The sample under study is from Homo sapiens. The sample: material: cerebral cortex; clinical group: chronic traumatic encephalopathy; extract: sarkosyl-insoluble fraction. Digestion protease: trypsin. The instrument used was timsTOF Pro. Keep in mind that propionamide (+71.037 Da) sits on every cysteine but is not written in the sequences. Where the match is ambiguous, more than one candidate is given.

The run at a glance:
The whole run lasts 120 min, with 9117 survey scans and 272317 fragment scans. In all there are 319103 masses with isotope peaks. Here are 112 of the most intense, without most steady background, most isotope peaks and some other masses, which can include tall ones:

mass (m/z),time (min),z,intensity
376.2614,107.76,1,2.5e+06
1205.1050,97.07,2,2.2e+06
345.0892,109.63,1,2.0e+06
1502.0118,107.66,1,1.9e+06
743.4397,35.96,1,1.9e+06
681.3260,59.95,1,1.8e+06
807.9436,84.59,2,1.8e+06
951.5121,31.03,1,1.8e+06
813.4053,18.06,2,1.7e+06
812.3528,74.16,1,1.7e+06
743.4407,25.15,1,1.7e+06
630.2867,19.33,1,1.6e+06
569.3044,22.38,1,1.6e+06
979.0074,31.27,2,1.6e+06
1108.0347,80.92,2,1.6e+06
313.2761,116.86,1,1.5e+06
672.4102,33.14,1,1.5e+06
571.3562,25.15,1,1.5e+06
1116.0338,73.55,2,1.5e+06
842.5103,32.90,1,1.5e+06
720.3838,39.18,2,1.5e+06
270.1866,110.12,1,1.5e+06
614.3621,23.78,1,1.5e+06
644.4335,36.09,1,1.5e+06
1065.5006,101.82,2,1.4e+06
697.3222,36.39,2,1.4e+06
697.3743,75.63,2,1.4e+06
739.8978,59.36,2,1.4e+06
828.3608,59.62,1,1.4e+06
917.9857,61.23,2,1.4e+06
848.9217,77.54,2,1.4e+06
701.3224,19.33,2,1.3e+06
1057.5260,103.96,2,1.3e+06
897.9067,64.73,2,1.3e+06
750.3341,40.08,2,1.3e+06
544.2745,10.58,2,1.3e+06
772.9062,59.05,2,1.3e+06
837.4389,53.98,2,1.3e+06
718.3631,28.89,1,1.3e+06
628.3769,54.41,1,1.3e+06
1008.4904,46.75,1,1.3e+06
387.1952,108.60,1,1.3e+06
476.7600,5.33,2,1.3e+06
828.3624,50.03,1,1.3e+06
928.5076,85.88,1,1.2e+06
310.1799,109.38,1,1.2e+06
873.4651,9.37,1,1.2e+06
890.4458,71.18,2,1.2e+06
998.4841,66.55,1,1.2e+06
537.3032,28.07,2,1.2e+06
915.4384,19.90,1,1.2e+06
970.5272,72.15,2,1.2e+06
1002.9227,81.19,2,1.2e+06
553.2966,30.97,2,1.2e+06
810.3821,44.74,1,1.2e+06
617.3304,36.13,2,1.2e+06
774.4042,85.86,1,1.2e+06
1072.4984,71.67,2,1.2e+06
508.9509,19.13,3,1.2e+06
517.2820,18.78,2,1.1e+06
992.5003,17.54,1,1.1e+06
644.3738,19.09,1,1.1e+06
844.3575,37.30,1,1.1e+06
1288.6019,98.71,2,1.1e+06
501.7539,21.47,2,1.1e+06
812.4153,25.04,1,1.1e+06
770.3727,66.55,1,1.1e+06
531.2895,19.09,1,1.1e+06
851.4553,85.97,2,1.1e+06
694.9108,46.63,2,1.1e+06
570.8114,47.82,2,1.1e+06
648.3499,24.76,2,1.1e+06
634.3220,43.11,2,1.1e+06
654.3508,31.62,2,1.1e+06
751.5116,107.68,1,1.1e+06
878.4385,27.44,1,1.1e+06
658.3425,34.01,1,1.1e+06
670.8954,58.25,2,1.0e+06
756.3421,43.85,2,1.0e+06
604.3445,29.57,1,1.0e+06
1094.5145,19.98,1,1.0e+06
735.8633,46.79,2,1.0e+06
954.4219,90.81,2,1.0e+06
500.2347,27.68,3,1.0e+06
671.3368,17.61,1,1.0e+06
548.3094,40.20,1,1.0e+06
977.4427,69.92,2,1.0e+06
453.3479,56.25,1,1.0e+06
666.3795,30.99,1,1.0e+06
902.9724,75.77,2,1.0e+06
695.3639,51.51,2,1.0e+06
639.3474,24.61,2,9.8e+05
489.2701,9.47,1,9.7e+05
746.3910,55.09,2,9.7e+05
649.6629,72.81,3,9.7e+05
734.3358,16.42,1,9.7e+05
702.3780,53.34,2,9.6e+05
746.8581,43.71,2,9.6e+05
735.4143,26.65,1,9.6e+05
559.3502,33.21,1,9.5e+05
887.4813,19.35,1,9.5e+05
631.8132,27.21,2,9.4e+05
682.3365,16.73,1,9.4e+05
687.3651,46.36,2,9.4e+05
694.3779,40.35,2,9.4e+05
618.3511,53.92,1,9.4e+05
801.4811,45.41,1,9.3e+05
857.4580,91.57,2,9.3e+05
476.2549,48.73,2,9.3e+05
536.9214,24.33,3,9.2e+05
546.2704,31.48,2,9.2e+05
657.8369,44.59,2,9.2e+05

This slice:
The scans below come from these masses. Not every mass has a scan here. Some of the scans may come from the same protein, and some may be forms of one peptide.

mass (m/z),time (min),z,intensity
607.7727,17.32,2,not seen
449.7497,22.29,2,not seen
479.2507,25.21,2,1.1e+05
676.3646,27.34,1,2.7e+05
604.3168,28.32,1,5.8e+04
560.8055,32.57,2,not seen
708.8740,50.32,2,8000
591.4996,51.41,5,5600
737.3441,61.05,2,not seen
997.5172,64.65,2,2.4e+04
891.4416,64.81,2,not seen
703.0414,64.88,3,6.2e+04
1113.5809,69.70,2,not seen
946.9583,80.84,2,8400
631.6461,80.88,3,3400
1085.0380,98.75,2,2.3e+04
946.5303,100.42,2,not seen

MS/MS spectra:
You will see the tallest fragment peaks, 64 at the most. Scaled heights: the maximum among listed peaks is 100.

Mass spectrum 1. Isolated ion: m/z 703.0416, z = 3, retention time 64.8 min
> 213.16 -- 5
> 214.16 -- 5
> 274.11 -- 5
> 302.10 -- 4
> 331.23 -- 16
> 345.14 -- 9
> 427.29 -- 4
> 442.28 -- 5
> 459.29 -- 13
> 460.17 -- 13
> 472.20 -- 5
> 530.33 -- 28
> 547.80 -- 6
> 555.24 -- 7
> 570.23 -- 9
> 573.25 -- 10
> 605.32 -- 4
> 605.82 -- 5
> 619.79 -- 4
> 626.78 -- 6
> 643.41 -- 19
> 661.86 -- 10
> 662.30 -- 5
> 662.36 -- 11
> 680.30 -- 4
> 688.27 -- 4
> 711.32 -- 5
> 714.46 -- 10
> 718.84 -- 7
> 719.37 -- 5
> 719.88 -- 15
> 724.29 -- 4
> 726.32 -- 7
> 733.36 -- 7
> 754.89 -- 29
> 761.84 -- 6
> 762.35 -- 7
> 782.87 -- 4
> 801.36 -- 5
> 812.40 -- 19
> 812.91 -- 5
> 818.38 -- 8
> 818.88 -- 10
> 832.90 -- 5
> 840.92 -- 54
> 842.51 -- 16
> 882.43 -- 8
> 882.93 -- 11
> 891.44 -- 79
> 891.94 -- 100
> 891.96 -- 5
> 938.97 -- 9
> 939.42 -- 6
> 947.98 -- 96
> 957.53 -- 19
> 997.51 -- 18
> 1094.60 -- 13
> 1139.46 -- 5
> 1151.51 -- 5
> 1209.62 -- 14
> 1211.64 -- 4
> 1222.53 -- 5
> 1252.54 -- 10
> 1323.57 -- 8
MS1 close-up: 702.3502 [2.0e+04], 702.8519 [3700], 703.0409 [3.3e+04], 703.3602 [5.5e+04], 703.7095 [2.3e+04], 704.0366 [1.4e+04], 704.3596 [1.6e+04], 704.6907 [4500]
Proposed sequence: IVITGDADIDHDQALAQAIK
How sure: firm, 99%
Source protein: Band 4.1-like protein 3 (EPB41L3, Q9Y2J2)
Ions assigned:
m/z 213.16: b2+
m/z 274.11: internal-TGD
m/z 302.10: internal-DAD
m/z 331.23: y3+
m/z 345.14: internal-TGDA
m/z 427.29: b4+
m/z 459.29: y4+
m/z 530.33: y5+
m/z 547.80: y10++
m/z 605.32: y11++
m/z 605.82: y11++ isotope
m/z 643.41: y6+
m/z 661.86: y12++
m/z 662.36: y12++ isotope
m/z 714.46: y7+
m/z 719.37: y13++
m/z 754.89: y14++
m/z 812.40: y15++
m/z 840.92: y16++
m/z 842.51: y8+
m/z 882.43: y17-H2O++
m/z 882.93: y17-NH3++
m/z 891.44: y17++
m/z 891.94: y17++ isotope
m/z 938.97: y18-H2O++
m/z 947.98: y18++
m/z 957.53: y9+
m/z 997.51: y19++
m/z 1094.60: y10+
m/z 1209.62: y11+

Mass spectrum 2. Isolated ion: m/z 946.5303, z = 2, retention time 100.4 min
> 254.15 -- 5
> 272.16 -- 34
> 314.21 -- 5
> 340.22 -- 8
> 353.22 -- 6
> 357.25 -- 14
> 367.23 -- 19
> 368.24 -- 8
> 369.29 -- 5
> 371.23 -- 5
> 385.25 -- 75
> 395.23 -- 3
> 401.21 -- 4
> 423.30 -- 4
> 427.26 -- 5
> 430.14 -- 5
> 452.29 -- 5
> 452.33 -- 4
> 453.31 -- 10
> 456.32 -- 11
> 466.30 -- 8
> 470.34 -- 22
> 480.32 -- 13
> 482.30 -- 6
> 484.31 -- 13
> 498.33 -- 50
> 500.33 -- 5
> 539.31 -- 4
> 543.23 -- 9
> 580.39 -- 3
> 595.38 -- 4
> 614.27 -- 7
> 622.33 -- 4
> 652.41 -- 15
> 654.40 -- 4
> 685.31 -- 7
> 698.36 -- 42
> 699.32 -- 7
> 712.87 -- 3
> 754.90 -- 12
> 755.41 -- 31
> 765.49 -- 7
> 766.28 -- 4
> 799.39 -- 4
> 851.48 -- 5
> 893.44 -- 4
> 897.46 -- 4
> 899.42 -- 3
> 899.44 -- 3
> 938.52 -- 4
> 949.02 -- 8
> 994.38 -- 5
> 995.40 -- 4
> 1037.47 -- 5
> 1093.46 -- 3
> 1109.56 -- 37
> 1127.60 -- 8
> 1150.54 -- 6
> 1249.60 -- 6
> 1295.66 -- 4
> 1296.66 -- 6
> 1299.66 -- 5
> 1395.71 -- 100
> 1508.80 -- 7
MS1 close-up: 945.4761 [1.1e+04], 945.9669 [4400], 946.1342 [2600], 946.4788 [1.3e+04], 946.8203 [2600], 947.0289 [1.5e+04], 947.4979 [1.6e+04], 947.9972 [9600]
Proposed sequence: SILGIISVPLSIGYCASK
How sure: fair, 65%
Source protein: Dehydrogenase/reductase SDR family member 7 (DHRS7, Q9Y394), if the peptide is right
Ions assigned:
m/z 314.21: b3+
m/z 353.22: b4-H2O+
m/z 371.23: b4+
m/z 456.32: a5+
m/z 466.30: b5-H2O+
m/z 484.31: b5+
m/z 699.32: y6+
m/z 765.49: b8-H2O+
m/z 899.42: y8+
m/z 1109.56: y10+
m/z 1295.66: y12+
m/z 1296.66: y12+ isotope

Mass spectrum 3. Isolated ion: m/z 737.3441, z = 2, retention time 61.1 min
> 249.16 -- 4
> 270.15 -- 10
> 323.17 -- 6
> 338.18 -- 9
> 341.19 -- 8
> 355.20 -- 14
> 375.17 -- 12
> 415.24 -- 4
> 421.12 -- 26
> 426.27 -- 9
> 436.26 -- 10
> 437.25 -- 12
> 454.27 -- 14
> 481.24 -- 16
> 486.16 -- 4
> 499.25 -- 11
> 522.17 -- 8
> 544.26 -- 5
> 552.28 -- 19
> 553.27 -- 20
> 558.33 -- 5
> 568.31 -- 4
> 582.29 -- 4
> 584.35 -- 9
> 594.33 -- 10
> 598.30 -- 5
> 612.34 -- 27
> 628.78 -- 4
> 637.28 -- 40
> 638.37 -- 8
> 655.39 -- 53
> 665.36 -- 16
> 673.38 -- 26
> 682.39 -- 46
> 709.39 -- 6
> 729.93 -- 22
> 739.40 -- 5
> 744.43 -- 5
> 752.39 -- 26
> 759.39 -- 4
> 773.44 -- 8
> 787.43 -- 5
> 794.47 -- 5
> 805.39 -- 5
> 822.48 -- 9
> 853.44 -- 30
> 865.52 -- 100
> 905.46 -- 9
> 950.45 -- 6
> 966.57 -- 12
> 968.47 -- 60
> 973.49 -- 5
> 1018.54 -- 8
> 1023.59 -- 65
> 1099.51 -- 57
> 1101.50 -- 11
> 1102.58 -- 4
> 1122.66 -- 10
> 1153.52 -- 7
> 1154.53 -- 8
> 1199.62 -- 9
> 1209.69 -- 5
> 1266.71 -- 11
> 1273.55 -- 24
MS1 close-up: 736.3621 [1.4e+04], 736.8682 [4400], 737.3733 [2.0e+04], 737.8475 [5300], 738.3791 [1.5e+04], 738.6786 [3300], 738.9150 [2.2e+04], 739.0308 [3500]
Proposed sequence: SLCMDTSLDVYR
How sure: firm, 99%
Source protein: Dehydrogenase/reductase SDR family member 7 (DHRS7, Q9Y394)
Ions assigned:
m/z 338.18: y2+
m/z 375.17: b3+
m/z 421.12: internal-CMD
m/z 437.25: y3+
m/z 522.17: internal-CMDT
m/z 552.28: y4+
m/z 637.28: y10++
m/z 665.36: y5+
m/z 752.39: y6+
m/z 853.44: y7+
m/z 950.45: y8-H2O+
m/z 968.47: y8+
m/z 1099.51: y9+
m/z 1273.55: y10+

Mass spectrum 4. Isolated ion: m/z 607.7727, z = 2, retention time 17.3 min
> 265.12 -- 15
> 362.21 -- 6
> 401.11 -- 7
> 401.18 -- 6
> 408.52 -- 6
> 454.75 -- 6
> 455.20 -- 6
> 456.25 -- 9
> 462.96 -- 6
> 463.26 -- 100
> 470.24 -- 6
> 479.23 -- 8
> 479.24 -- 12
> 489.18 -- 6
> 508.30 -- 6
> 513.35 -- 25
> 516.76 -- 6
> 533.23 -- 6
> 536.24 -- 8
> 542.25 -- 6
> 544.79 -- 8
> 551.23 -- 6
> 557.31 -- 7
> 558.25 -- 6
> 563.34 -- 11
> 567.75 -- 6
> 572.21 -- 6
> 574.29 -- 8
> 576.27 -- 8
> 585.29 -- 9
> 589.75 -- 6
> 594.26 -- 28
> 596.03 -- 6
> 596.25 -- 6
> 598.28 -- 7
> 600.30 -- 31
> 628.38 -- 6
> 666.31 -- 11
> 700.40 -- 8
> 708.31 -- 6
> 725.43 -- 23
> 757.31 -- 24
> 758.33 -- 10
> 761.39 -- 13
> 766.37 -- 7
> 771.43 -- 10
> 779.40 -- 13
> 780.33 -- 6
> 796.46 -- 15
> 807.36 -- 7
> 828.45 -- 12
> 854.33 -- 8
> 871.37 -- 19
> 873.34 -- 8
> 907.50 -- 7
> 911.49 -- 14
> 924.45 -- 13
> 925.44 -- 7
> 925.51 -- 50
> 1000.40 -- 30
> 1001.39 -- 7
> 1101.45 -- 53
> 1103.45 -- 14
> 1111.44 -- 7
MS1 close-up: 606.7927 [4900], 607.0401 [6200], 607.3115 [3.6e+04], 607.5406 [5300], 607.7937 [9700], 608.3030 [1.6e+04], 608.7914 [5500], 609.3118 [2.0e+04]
Proposed sequence: ITENYDCGTK
How sure: firm, 99%
Source protein: ATP-binding cassette sub-family F member 3 (ABCF3, Q9NUQ8)
Ions assigned:
m/z 479.23: y4+
m/z 551.23: y9++
m/z 594.26: y5+
m/z 757.31: y6+
m/z 854.33: y7-NH3+
m/z 871.37: y7+
m/z 1000.40: y8+
m/z 1101.45: y9+

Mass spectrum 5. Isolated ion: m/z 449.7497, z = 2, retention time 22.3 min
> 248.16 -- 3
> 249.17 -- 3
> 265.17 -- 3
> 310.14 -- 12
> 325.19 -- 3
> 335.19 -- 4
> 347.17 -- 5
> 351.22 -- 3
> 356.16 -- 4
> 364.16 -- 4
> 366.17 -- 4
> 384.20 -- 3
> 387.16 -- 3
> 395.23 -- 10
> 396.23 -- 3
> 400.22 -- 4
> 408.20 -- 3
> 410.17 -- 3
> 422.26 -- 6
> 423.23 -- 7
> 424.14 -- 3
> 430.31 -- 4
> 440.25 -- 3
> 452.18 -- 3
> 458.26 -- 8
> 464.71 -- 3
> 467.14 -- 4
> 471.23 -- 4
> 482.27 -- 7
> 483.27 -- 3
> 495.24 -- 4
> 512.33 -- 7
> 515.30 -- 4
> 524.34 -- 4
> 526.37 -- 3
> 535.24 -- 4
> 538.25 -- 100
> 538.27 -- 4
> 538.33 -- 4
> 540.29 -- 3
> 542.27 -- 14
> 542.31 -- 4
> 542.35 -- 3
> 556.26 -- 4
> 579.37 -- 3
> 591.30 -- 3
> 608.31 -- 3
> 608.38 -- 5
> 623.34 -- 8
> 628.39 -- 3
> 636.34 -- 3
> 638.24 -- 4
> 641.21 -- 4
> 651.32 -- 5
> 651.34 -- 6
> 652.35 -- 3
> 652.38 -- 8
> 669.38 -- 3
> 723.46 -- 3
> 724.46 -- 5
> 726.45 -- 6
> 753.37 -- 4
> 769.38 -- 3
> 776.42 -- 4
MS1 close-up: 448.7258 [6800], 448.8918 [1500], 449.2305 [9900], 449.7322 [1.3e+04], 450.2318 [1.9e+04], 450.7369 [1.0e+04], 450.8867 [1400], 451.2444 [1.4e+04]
Proposed sequence: EVPPDLTK
How sure: tentative, 60%
Source protein: THO complex subunit 2 (THOC2, Q8NI27), if the peptide is right
Ions assigned:
m/z 248.16: y2+
m/z 310.14: internal-PPD
m/z 395.23: a4+
m/z 423.23: b4+
m/z 458.26: y4-H2O+
m/z 538.25: b5+
m/z 623.34: a6+
m/z 651.34: b6+

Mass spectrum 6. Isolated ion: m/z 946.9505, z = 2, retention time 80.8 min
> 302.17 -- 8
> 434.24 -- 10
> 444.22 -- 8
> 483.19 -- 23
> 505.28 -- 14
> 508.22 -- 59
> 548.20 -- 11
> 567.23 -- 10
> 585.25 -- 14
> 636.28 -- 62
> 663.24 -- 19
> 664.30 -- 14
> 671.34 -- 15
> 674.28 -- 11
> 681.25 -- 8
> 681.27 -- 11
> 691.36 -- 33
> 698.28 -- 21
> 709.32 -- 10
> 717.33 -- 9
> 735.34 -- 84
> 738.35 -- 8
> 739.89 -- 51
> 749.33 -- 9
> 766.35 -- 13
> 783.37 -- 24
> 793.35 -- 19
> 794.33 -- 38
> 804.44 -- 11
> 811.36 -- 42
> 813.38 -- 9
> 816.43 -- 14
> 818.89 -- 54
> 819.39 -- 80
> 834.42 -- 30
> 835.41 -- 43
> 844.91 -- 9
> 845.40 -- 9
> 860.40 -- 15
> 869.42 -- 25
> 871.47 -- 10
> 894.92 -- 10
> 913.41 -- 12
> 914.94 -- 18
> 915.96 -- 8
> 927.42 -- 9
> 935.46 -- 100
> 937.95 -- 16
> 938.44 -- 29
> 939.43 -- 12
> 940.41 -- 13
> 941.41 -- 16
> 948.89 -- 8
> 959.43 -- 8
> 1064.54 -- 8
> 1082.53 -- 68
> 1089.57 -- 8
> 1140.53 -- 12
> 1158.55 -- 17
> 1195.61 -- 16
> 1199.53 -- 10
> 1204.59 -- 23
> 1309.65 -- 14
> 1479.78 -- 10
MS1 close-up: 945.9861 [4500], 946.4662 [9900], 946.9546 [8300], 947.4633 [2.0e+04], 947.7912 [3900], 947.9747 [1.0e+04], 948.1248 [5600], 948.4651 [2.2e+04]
Proposed sequence: FGYDTNLFTVVQGEM[+15.9949]R
How sure: firm, 99%
Source protein: Centrosomal protein of 170 kDa (CEP170, Q5SW79)
Ions assigned:
m/z 483.19: b4+
m/z 508.22: y4+
m/z 636.28: y5+
m/z 671.34: y6-CH4SO+
m/z 681.25: b6-NH3+
m/z 698.28: b6+
m/z 717.33: y6-H2O+
m/z 735.34: y6+
m/z 793.35: b7-H2O+
m/z 794.33: b7-NH3+
m/z 811.36: b7+
m/z 834.42: y7+
m/z 844.91: y14++
m/z 871.47: y8-CH4SO+
m/z 914.94: parent-CH4SO++
m/z 935.46: y8+
m/z 937.95: parent-H2O++
m/z 938.44: parent-NH3++
m/z 940.41: b8-H2O+
m/z 941.41: b8-NH3+
m/z 1082.53: y9+
m/z 1140.53: b10-H2O+
m/z 1158.55: b10+
m/z 1195.61: y10+
m/z 1309.65: y11+

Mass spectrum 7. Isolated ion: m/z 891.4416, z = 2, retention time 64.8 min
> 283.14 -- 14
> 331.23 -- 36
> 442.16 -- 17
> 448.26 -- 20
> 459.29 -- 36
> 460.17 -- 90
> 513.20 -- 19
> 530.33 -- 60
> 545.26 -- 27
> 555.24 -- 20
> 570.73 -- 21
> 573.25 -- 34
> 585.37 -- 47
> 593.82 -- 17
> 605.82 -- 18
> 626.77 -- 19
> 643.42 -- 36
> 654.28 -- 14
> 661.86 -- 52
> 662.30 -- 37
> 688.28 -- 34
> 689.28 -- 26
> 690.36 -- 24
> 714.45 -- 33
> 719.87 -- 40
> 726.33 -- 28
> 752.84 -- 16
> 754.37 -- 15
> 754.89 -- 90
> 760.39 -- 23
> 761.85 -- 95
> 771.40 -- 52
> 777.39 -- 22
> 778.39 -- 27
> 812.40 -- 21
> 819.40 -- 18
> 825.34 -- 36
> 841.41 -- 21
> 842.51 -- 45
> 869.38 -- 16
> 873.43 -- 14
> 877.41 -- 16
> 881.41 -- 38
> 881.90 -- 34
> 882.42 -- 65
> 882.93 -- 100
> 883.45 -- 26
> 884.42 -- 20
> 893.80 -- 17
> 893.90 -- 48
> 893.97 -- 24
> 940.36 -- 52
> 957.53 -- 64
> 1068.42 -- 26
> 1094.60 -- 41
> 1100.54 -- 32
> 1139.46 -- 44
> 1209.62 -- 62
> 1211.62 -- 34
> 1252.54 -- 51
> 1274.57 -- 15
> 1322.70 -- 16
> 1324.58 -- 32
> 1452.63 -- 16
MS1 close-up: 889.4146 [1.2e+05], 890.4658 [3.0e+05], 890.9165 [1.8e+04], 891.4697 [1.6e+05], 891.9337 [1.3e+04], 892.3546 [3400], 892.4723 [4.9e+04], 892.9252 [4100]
Against scan 1, this peptide measures about 325.23 Da lighter. The peaks in common include that scan's y7+, y8+, y9+, y10+, y11+, y12++, y14++ and y15++.
Proposed sequence: TGDADIDHDQALAQAIK
How sure: firm, 99%
Source protein: Band 4.1-like protein 3 (EPB41L3, Q9Y2J2)
Ions assigned:
m/z 331.23: y3+
m/z 442.16: b5-H2O+
m/z 459.29: y4+
m/z 460.17: b5+
m/z 530.33: y5+
m/z 545.26: a6+
m/z 555.24: b6-H2O+
m/z 573.25: b6+
m/z 626.77: b12++
m/z 643.42: y6+
m/z 661.86: y12++
m/z 662.30: b13++
m/z 688.28: b7+
m/z 714.45: y7+
m/z 726.33: b14++
m/z 752.84: b15-H2O++
m/z 754.89: y14++
m/z 761.85: b15++
m/z 812.40: y15++
m/z 825.34: b8+
m/z 842.51: y8+
m/z 882.42: parent-H2O++
m/z 882.93: parent-NH3++
m/z 940.36: b9+
m/z 957.53: y9+
m/z 1068.42: b10+
m/z 1094.60: y10+
m/z 1139.46: b11+
m/z 1209.62: y11+
m/z 1252.54: b12+
m/z 1322.70: y12+

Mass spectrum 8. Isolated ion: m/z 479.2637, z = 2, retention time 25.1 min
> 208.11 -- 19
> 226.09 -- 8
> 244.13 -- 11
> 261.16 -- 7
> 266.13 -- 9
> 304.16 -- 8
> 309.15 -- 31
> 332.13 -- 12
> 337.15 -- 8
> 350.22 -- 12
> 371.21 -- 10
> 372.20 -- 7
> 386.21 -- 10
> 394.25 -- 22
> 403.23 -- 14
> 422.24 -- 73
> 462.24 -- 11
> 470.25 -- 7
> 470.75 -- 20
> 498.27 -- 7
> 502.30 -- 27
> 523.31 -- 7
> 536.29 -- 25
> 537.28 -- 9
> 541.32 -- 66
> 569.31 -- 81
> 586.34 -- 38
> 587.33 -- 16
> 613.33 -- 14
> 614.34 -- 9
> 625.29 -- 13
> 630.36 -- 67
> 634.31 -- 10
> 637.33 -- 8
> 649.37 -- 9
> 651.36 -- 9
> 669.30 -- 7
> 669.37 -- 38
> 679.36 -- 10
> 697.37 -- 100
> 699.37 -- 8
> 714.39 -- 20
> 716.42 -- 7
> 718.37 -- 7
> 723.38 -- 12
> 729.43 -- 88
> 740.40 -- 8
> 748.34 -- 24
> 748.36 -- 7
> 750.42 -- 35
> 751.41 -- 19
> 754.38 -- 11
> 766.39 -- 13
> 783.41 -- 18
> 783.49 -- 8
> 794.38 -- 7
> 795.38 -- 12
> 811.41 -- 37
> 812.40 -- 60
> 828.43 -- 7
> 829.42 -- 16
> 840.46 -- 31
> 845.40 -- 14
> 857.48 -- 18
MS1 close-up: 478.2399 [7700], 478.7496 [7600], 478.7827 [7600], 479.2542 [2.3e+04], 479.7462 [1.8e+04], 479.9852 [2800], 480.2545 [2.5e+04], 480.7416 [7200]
Proposed sequence: no reliable match
Several fragments fit a peptide of similar m/z: VQVQVVER, 2+, precursor 478.78. Ions: y2+ 304.16, y3+ 403.23, y4+ 502.30, y5+ 630.36, y6+ 729.43, y7+ 857.48

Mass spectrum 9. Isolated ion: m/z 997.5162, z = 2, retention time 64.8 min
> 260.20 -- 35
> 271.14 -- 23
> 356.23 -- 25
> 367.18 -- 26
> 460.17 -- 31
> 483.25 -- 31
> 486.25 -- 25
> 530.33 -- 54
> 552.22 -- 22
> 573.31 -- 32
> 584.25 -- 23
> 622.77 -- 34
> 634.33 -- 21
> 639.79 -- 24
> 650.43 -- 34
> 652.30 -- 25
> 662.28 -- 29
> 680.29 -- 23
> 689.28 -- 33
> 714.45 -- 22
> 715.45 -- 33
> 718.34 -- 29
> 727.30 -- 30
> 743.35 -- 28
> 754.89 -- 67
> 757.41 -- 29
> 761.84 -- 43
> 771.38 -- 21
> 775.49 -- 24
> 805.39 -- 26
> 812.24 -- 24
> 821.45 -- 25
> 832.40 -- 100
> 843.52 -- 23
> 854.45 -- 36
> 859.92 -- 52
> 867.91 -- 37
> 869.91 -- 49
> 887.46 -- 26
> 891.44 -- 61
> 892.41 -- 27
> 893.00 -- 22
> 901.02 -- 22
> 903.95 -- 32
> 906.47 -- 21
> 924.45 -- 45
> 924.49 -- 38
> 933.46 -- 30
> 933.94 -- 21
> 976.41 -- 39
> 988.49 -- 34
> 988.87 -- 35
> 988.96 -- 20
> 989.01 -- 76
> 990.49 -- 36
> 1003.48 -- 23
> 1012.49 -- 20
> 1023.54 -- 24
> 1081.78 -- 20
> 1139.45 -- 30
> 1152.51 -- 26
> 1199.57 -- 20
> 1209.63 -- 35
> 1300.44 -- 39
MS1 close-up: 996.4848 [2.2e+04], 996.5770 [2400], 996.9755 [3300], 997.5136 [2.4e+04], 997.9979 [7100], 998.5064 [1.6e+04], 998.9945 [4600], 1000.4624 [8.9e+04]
Relative to scan 1, this peptide measures about 113.09 Da lighter. Shared peaks include that scan's y5+, y7+, y11+, y14++ and y17++.
Proposed sequence: VITGDADIDHDQALAQAIK
How sure: firm, 99%
Source protein: Band 4.1-like protein 3 (EPB41L3, Q9Y2J2)
Ions assigned:
m/z 260.20: y2+
m/z 271.14: internal-AQA
m/z 486.25: b5+
m/z 530.33: y5+
m/z 714.45: y7+
m/z 754.89: y14++
m/z 832.40: b16++
m/z 867.91: b17++
m/z 891.44: y17++
m/z 924.45: b18++
m/z 988.49: parent-H2O++
m/z 989.01: parent-NH3++
m/z 1152.51: b11+
m/z 1209.63: y11+

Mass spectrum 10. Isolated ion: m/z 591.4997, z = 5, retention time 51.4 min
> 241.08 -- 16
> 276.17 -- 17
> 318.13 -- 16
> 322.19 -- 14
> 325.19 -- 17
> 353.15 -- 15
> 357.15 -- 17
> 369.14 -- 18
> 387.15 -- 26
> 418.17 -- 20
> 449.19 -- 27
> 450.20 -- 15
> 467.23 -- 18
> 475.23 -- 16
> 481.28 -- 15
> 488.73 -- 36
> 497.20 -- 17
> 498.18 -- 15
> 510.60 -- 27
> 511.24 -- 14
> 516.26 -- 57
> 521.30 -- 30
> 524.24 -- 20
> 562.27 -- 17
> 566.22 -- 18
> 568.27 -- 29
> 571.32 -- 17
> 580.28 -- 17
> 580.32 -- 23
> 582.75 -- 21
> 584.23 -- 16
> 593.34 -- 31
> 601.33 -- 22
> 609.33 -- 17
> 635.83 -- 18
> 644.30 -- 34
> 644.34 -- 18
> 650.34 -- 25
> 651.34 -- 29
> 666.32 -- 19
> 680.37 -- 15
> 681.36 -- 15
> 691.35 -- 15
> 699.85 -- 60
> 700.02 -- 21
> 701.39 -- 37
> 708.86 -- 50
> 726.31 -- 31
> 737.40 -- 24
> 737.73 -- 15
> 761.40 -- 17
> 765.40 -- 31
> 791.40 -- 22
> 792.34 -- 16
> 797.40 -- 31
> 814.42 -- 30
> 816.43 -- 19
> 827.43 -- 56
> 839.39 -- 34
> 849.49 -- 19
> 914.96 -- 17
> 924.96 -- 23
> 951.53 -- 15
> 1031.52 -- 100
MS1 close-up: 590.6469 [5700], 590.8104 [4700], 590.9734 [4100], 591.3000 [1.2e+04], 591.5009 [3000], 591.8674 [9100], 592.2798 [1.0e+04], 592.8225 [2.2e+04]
Proposed sequence: QEEQSAAIHISETLEQKPHFESSTVK
How sure: good, 90%
Source protein: Band 4.1-like protein 3 (EPB41L3, Q9Y2J2)
Ions assigned:
m/z 241.08: b2-NH3+
m/z 318.13: internal-SET
m/z 369.14: b3-H2O+
m/z 387.15: b3+
m/z 488.73: b9-H2O++
m/z 497.20: b4-H2O+
m/z 498.18: b4-NH3+
m/z 510.60: y13+++
m/z 516.26: y9++
m/z 521.30: y5+
m/z 580.32: y10++
m/z 584.23: b5-H2O+
m/z 635.83: y11-NH3++
m/z 644.34: y11++
m/z 650.34: y6+
m/z 699.85: y12-H2O++
m/z 708.86: y12++
m/z 726.31: b7-H2O+
m/z 737.40: y19+++
m/z 765.40: y13++
m/z 797.40: y7+
m/z 839.39: b8-H2O+
m/z 914.96: y16-H2O++
m/z 1031.52: y9+

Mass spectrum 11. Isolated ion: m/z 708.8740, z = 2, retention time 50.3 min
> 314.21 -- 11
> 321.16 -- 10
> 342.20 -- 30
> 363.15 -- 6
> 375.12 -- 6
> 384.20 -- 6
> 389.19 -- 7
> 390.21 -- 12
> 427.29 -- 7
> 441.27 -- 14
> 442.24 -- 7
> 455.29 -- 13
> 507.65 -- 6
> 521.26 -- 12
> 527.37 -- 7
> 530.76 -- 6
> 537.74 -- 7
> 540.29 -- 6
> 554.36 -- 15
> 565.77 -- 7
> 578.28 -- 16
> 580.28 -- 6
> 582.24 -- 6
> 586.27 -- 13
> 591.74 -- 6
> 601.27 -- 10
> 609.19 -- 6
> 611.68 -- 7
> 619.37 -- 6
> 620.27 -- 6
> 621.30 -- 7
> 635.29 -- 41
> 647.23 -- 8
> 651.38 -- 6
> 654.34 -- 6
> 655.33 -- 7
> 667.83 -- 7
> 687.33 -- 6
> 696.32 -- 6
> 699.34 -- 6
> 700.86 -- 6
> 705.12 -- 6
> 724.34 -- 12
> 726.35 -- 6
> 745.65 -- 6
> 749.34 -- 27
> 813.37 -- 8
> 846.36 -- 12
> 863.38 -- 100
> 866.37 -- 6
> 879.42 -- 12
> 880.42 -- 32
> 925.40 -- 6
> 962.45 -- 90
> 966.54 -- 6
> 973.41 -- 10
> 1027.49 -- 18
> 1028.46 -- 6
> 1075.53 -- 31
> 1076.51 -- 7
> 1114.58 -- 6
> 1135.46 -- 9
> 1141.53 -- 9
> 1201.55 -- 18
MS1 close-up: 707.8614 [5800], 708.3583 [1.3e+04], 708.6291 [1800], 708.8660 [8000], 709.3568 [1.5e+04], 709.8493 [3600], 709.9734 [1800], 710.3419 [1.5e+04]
Proposed sequence: IDILVNNGGMSQR
How sure: firm, 99%
Source protein: Dehydrogenase/reductase SDR family member 7 (DHRS7, Q9Y394)
Ions assigned:
m/z 314.21: a3+
m/z 342.20: b3+
m/z 390.21: y3+
m/z 427.29: a4+
m/z 441.27: internal-DILV
m/z 455.29: b4+
m/z 521.26: y4+
m/z 554.36: b5+
m/z 578.28: y5+
m/z 635.29: y6+
m/z 651.38: b6-NH3+
m/z 749.34: y7+
m/z 846.36: y8-NH3+
m/z 863.38: y8+
m/z 962.45: y9+
m/z 1075.53: y10+

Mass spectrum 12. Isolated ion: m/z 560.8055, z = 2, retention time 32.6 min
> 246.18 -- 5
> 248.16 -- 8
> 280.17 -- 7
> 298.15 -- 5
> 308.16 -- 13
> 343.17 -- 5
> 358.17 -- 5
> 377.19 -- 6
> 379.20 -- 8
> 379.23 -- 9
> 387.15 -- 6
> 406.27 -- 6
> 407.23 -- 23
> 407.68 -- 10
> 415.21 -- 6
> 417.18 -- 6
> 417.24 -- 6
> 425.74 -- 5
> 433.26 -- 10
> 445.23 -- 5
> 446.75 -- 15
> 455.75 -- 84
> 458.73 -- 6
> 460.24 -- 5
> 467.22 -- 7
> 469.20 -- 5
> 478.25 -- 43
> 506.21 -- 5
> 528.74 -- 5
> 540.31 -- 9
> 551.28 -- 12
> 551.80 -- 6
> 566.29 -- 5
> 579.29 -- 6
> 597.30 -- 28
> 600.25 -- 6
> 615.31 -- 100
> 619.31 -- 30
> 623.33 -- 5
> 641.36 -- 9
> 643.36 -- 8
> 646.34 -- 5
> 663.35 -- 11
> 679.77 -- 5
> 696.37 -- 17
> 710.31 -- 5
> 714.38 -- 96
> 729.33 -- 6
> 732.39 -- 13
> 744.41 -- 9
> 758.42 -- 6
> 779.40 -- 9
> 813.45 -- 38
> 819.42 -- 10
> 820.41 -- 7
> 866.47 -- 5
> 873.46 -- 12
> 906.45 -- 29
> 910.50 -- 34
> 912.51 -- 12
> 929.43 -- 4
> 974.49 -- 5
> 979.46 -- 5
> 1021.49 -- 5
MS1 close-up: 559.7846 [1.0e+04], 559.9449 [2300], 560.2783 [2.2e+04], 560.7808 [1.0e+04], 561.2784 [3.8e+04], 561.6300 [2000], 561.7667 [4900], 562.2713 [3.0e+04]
Proposed sequence: [-18.0106]-EVPVVHTETK
How sure: fair, 75%
Source protein: Band 4.1-like protein 3 (EPB41L3, Q9Y2J2), if the peptide is right
Ions assigned:
m/z 248.16: y2+
m/z 280.17: a3+
m/z 308.16: b3+
m/z 379.23: a4+
m/z 407.23: b4+
m/z 433.26: internal-PVVH
m/z 446.75: y8-H2O++
m/z 455.75: y8++
m/z 460.24: y4-H2O+
m/z 467.22: internal-VHTE
m/z 469.20: internal-HTET
m/z 478.25: y4+
m/z 551.80: parent-H2O++
m/z 597.30: y5-H2O+
m/z 615.31: y5+
m/z 643.36: b6+
m/z 663.35: internal-PVVHTE
m/z 696.37: y6-H2O+
m/z 714.38: y6+
m/z 744.41: b7+
m/z 813.45: y7+
m/z 873.46: b8+
m/z 910.50: y8+
m/z 974.49: b9+

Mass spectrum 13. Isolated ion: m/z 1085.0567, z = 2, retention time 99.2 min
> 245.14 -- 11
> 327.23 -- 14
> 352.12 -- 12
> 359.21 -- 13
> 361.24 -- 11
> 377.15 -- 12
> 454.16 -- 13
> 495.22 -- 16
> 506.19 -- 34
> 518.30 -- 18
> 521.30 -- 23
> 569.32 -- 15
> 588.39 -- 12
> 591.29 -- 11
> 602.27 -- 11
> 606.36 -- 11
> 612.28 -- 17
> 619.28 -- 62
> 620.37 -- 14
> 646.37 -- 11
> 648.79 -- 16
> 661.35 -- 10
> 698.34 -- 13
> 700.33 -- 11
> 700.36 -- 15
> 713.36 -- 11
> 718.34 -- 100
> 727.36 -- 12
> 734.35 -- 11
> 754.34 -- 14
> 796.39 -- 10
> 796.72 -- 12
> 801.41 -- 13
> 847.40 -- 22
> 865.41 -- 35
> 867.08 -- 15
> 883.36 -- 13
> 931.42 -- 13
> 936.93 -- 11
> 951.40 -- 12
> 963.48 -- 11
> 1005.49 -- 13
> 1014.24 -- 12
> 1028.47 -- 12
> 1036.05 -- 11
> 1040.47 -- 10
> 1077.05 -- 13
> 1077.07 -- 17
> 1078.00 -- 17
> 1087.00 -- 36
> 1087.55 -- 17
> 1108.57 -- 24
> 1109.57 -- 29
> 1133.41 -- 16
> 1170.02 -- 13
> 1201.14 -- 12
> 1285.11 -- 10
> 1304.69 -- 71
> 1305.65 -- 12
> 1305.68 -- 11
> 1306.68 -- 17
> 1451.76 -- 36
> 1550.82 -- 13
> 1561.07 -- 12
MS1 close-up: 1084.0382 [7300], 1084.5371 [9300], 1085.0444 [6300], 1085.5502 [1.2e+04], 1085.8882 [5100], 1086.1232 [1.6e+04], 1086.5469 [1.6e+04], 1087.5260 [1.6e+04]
Proposed sequence: TM[+15.9949]EQIVFPVPSICEFLTK
How sure: good, 90%
Source protein: Inositol 1,4,5-trisphosphate-gated calcium channel ITPR1 (ITPR1, Q14643)
Ions assigned:
m/z 361.24: y3+
m/z 506.19: b4+
m/z 619.28: b5+
m/z 700.33: b6-H2O+
m/z 718.34: b6+
m/z 801.41: b7-CH4SO+
m/z 847.40: b7-H2O+
m/z 865.41: b7+
m/z 1108.57: y9+
m/z 1109.57: y9+ isotope
m/z 1304.69: y11+
m/z 1451.76: y12+
m/z 1550.82: y13+

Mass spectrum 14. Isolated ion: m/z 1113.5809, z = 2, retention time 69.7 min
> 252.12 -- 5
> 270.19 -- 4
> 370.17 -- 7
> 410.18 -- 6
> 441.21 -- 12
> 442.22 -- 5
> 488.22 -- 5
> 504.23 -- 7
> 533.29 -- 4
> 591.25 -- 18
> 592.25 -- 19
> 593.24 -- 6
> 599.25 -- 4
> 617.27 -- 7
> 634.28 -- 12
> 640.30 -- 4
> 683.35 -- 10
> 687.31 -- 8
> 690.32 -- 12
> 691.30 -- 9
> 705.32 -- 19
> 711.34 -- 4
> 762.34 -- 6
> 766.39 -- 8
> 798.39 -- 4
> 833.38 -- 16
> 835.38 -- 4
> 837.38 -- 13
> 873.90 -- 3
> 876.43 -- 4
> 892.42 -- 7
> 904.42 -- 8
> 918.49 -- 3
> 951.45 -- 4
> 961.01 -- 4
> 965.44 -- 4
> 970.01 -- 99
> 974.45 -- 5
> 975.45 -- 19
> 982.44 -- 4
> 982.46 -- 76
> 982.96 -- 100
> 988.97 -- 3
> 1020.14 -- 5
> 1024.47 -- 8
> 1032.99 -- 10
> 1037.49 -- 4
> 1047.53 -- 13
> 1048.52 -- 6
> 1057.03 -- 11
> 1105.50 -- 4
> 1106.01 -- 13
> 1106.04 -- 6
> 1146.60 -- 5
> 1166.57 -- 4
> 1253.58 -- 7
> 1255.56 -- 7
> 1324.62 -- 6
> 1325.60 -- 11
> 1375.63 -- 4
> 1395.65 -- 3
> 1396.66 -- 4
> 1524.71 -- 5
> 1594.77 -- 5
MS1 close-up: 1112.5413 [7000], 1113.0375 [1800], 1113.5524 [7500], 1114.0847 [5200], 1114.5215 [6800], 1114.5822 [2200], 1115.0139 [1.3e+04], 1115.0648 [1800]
Proposed sequence: ICPGPVQSNIVENSLAGEVTK
How sure: fair, 75%
Source protein: Dehydrogenase/reductase SDR family member 7 (DHRS7, Q9Y394), if the peptide is right
Ions assigned:
m/z 442.22: b4+
m/z 533.29: y5+
m/z 766.39: b7+
m/z 918.49: y9+
m/z 961.01: y19-H2O++
m/z 970.01: y19++
m/z 1047.53: y10+
m/z 1048.52: y20-NH3++
m/z 1057.03: y20++
m/z 1146.60: y11+

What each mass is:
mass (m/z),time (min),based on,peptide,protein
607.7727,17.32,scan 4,ITENYDCGTK,ABCF3
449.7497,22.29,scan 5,EVPPDLTK (uncertain),"THOC2, if the peptide is right"
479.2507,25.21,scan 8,no label,-
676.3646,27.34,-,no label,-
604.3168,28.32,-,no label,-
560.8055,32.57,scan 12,[-18.0106]-EVPVVHTETK (uncertain),"EPB41L3, if the peptide is right"
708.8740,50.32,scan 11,IDILVNNGGMSQR,DHRS7
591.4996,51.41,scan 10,QEEQSAAIHISETLEQKPHFESSTVK,EPB41L3
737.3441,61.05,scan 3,SLCMDTSLDVYR,DHRS7
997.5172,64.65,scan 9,VITGDADIDHDQALAQAIK,EPB41L3
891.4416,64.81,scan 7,TGDADIDHDQALAQAIK,EPB41L3
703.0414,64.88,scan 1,IVITGDADIDHDQALAQAIK,EPB41L3
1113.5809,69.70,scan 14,ICPGPVQSNIVENSLAGEVTK (uncertain),"DHRS7, if the peptide is right"
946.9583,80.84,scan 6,FGYDTNLFTVVQGEM[+15.9949]R,CEP170
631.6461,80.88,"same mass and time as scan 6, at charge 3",FGYDTNLFTVVQGEM[+15.9949]R,CEP170
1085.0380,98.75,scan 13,TM[+15.9949]EQIVFPVPSICEFLTK,ITPR1
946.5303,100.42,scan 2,SILGIISVPLSIGYCASK (uncertain),"DHRS7, if the peptide is right"

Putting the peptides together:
- Scans 1, 7, 9 and 10: 4 peptides of Band 4.1-like protein 3 (EPB41L3, Q9Y2J2). These scans cover residues 927-952 and 1039-1058 of its 1087 residues. Scan 12 may belong here too.
- Scans 3 and 11: 2 peptides of Dehydrogenase/reductase SDR family member 7 (DHRS7, Q9Y394). These scans cover residues 132-156 of its 339 residues. Scans 2 and 14 may belong here too.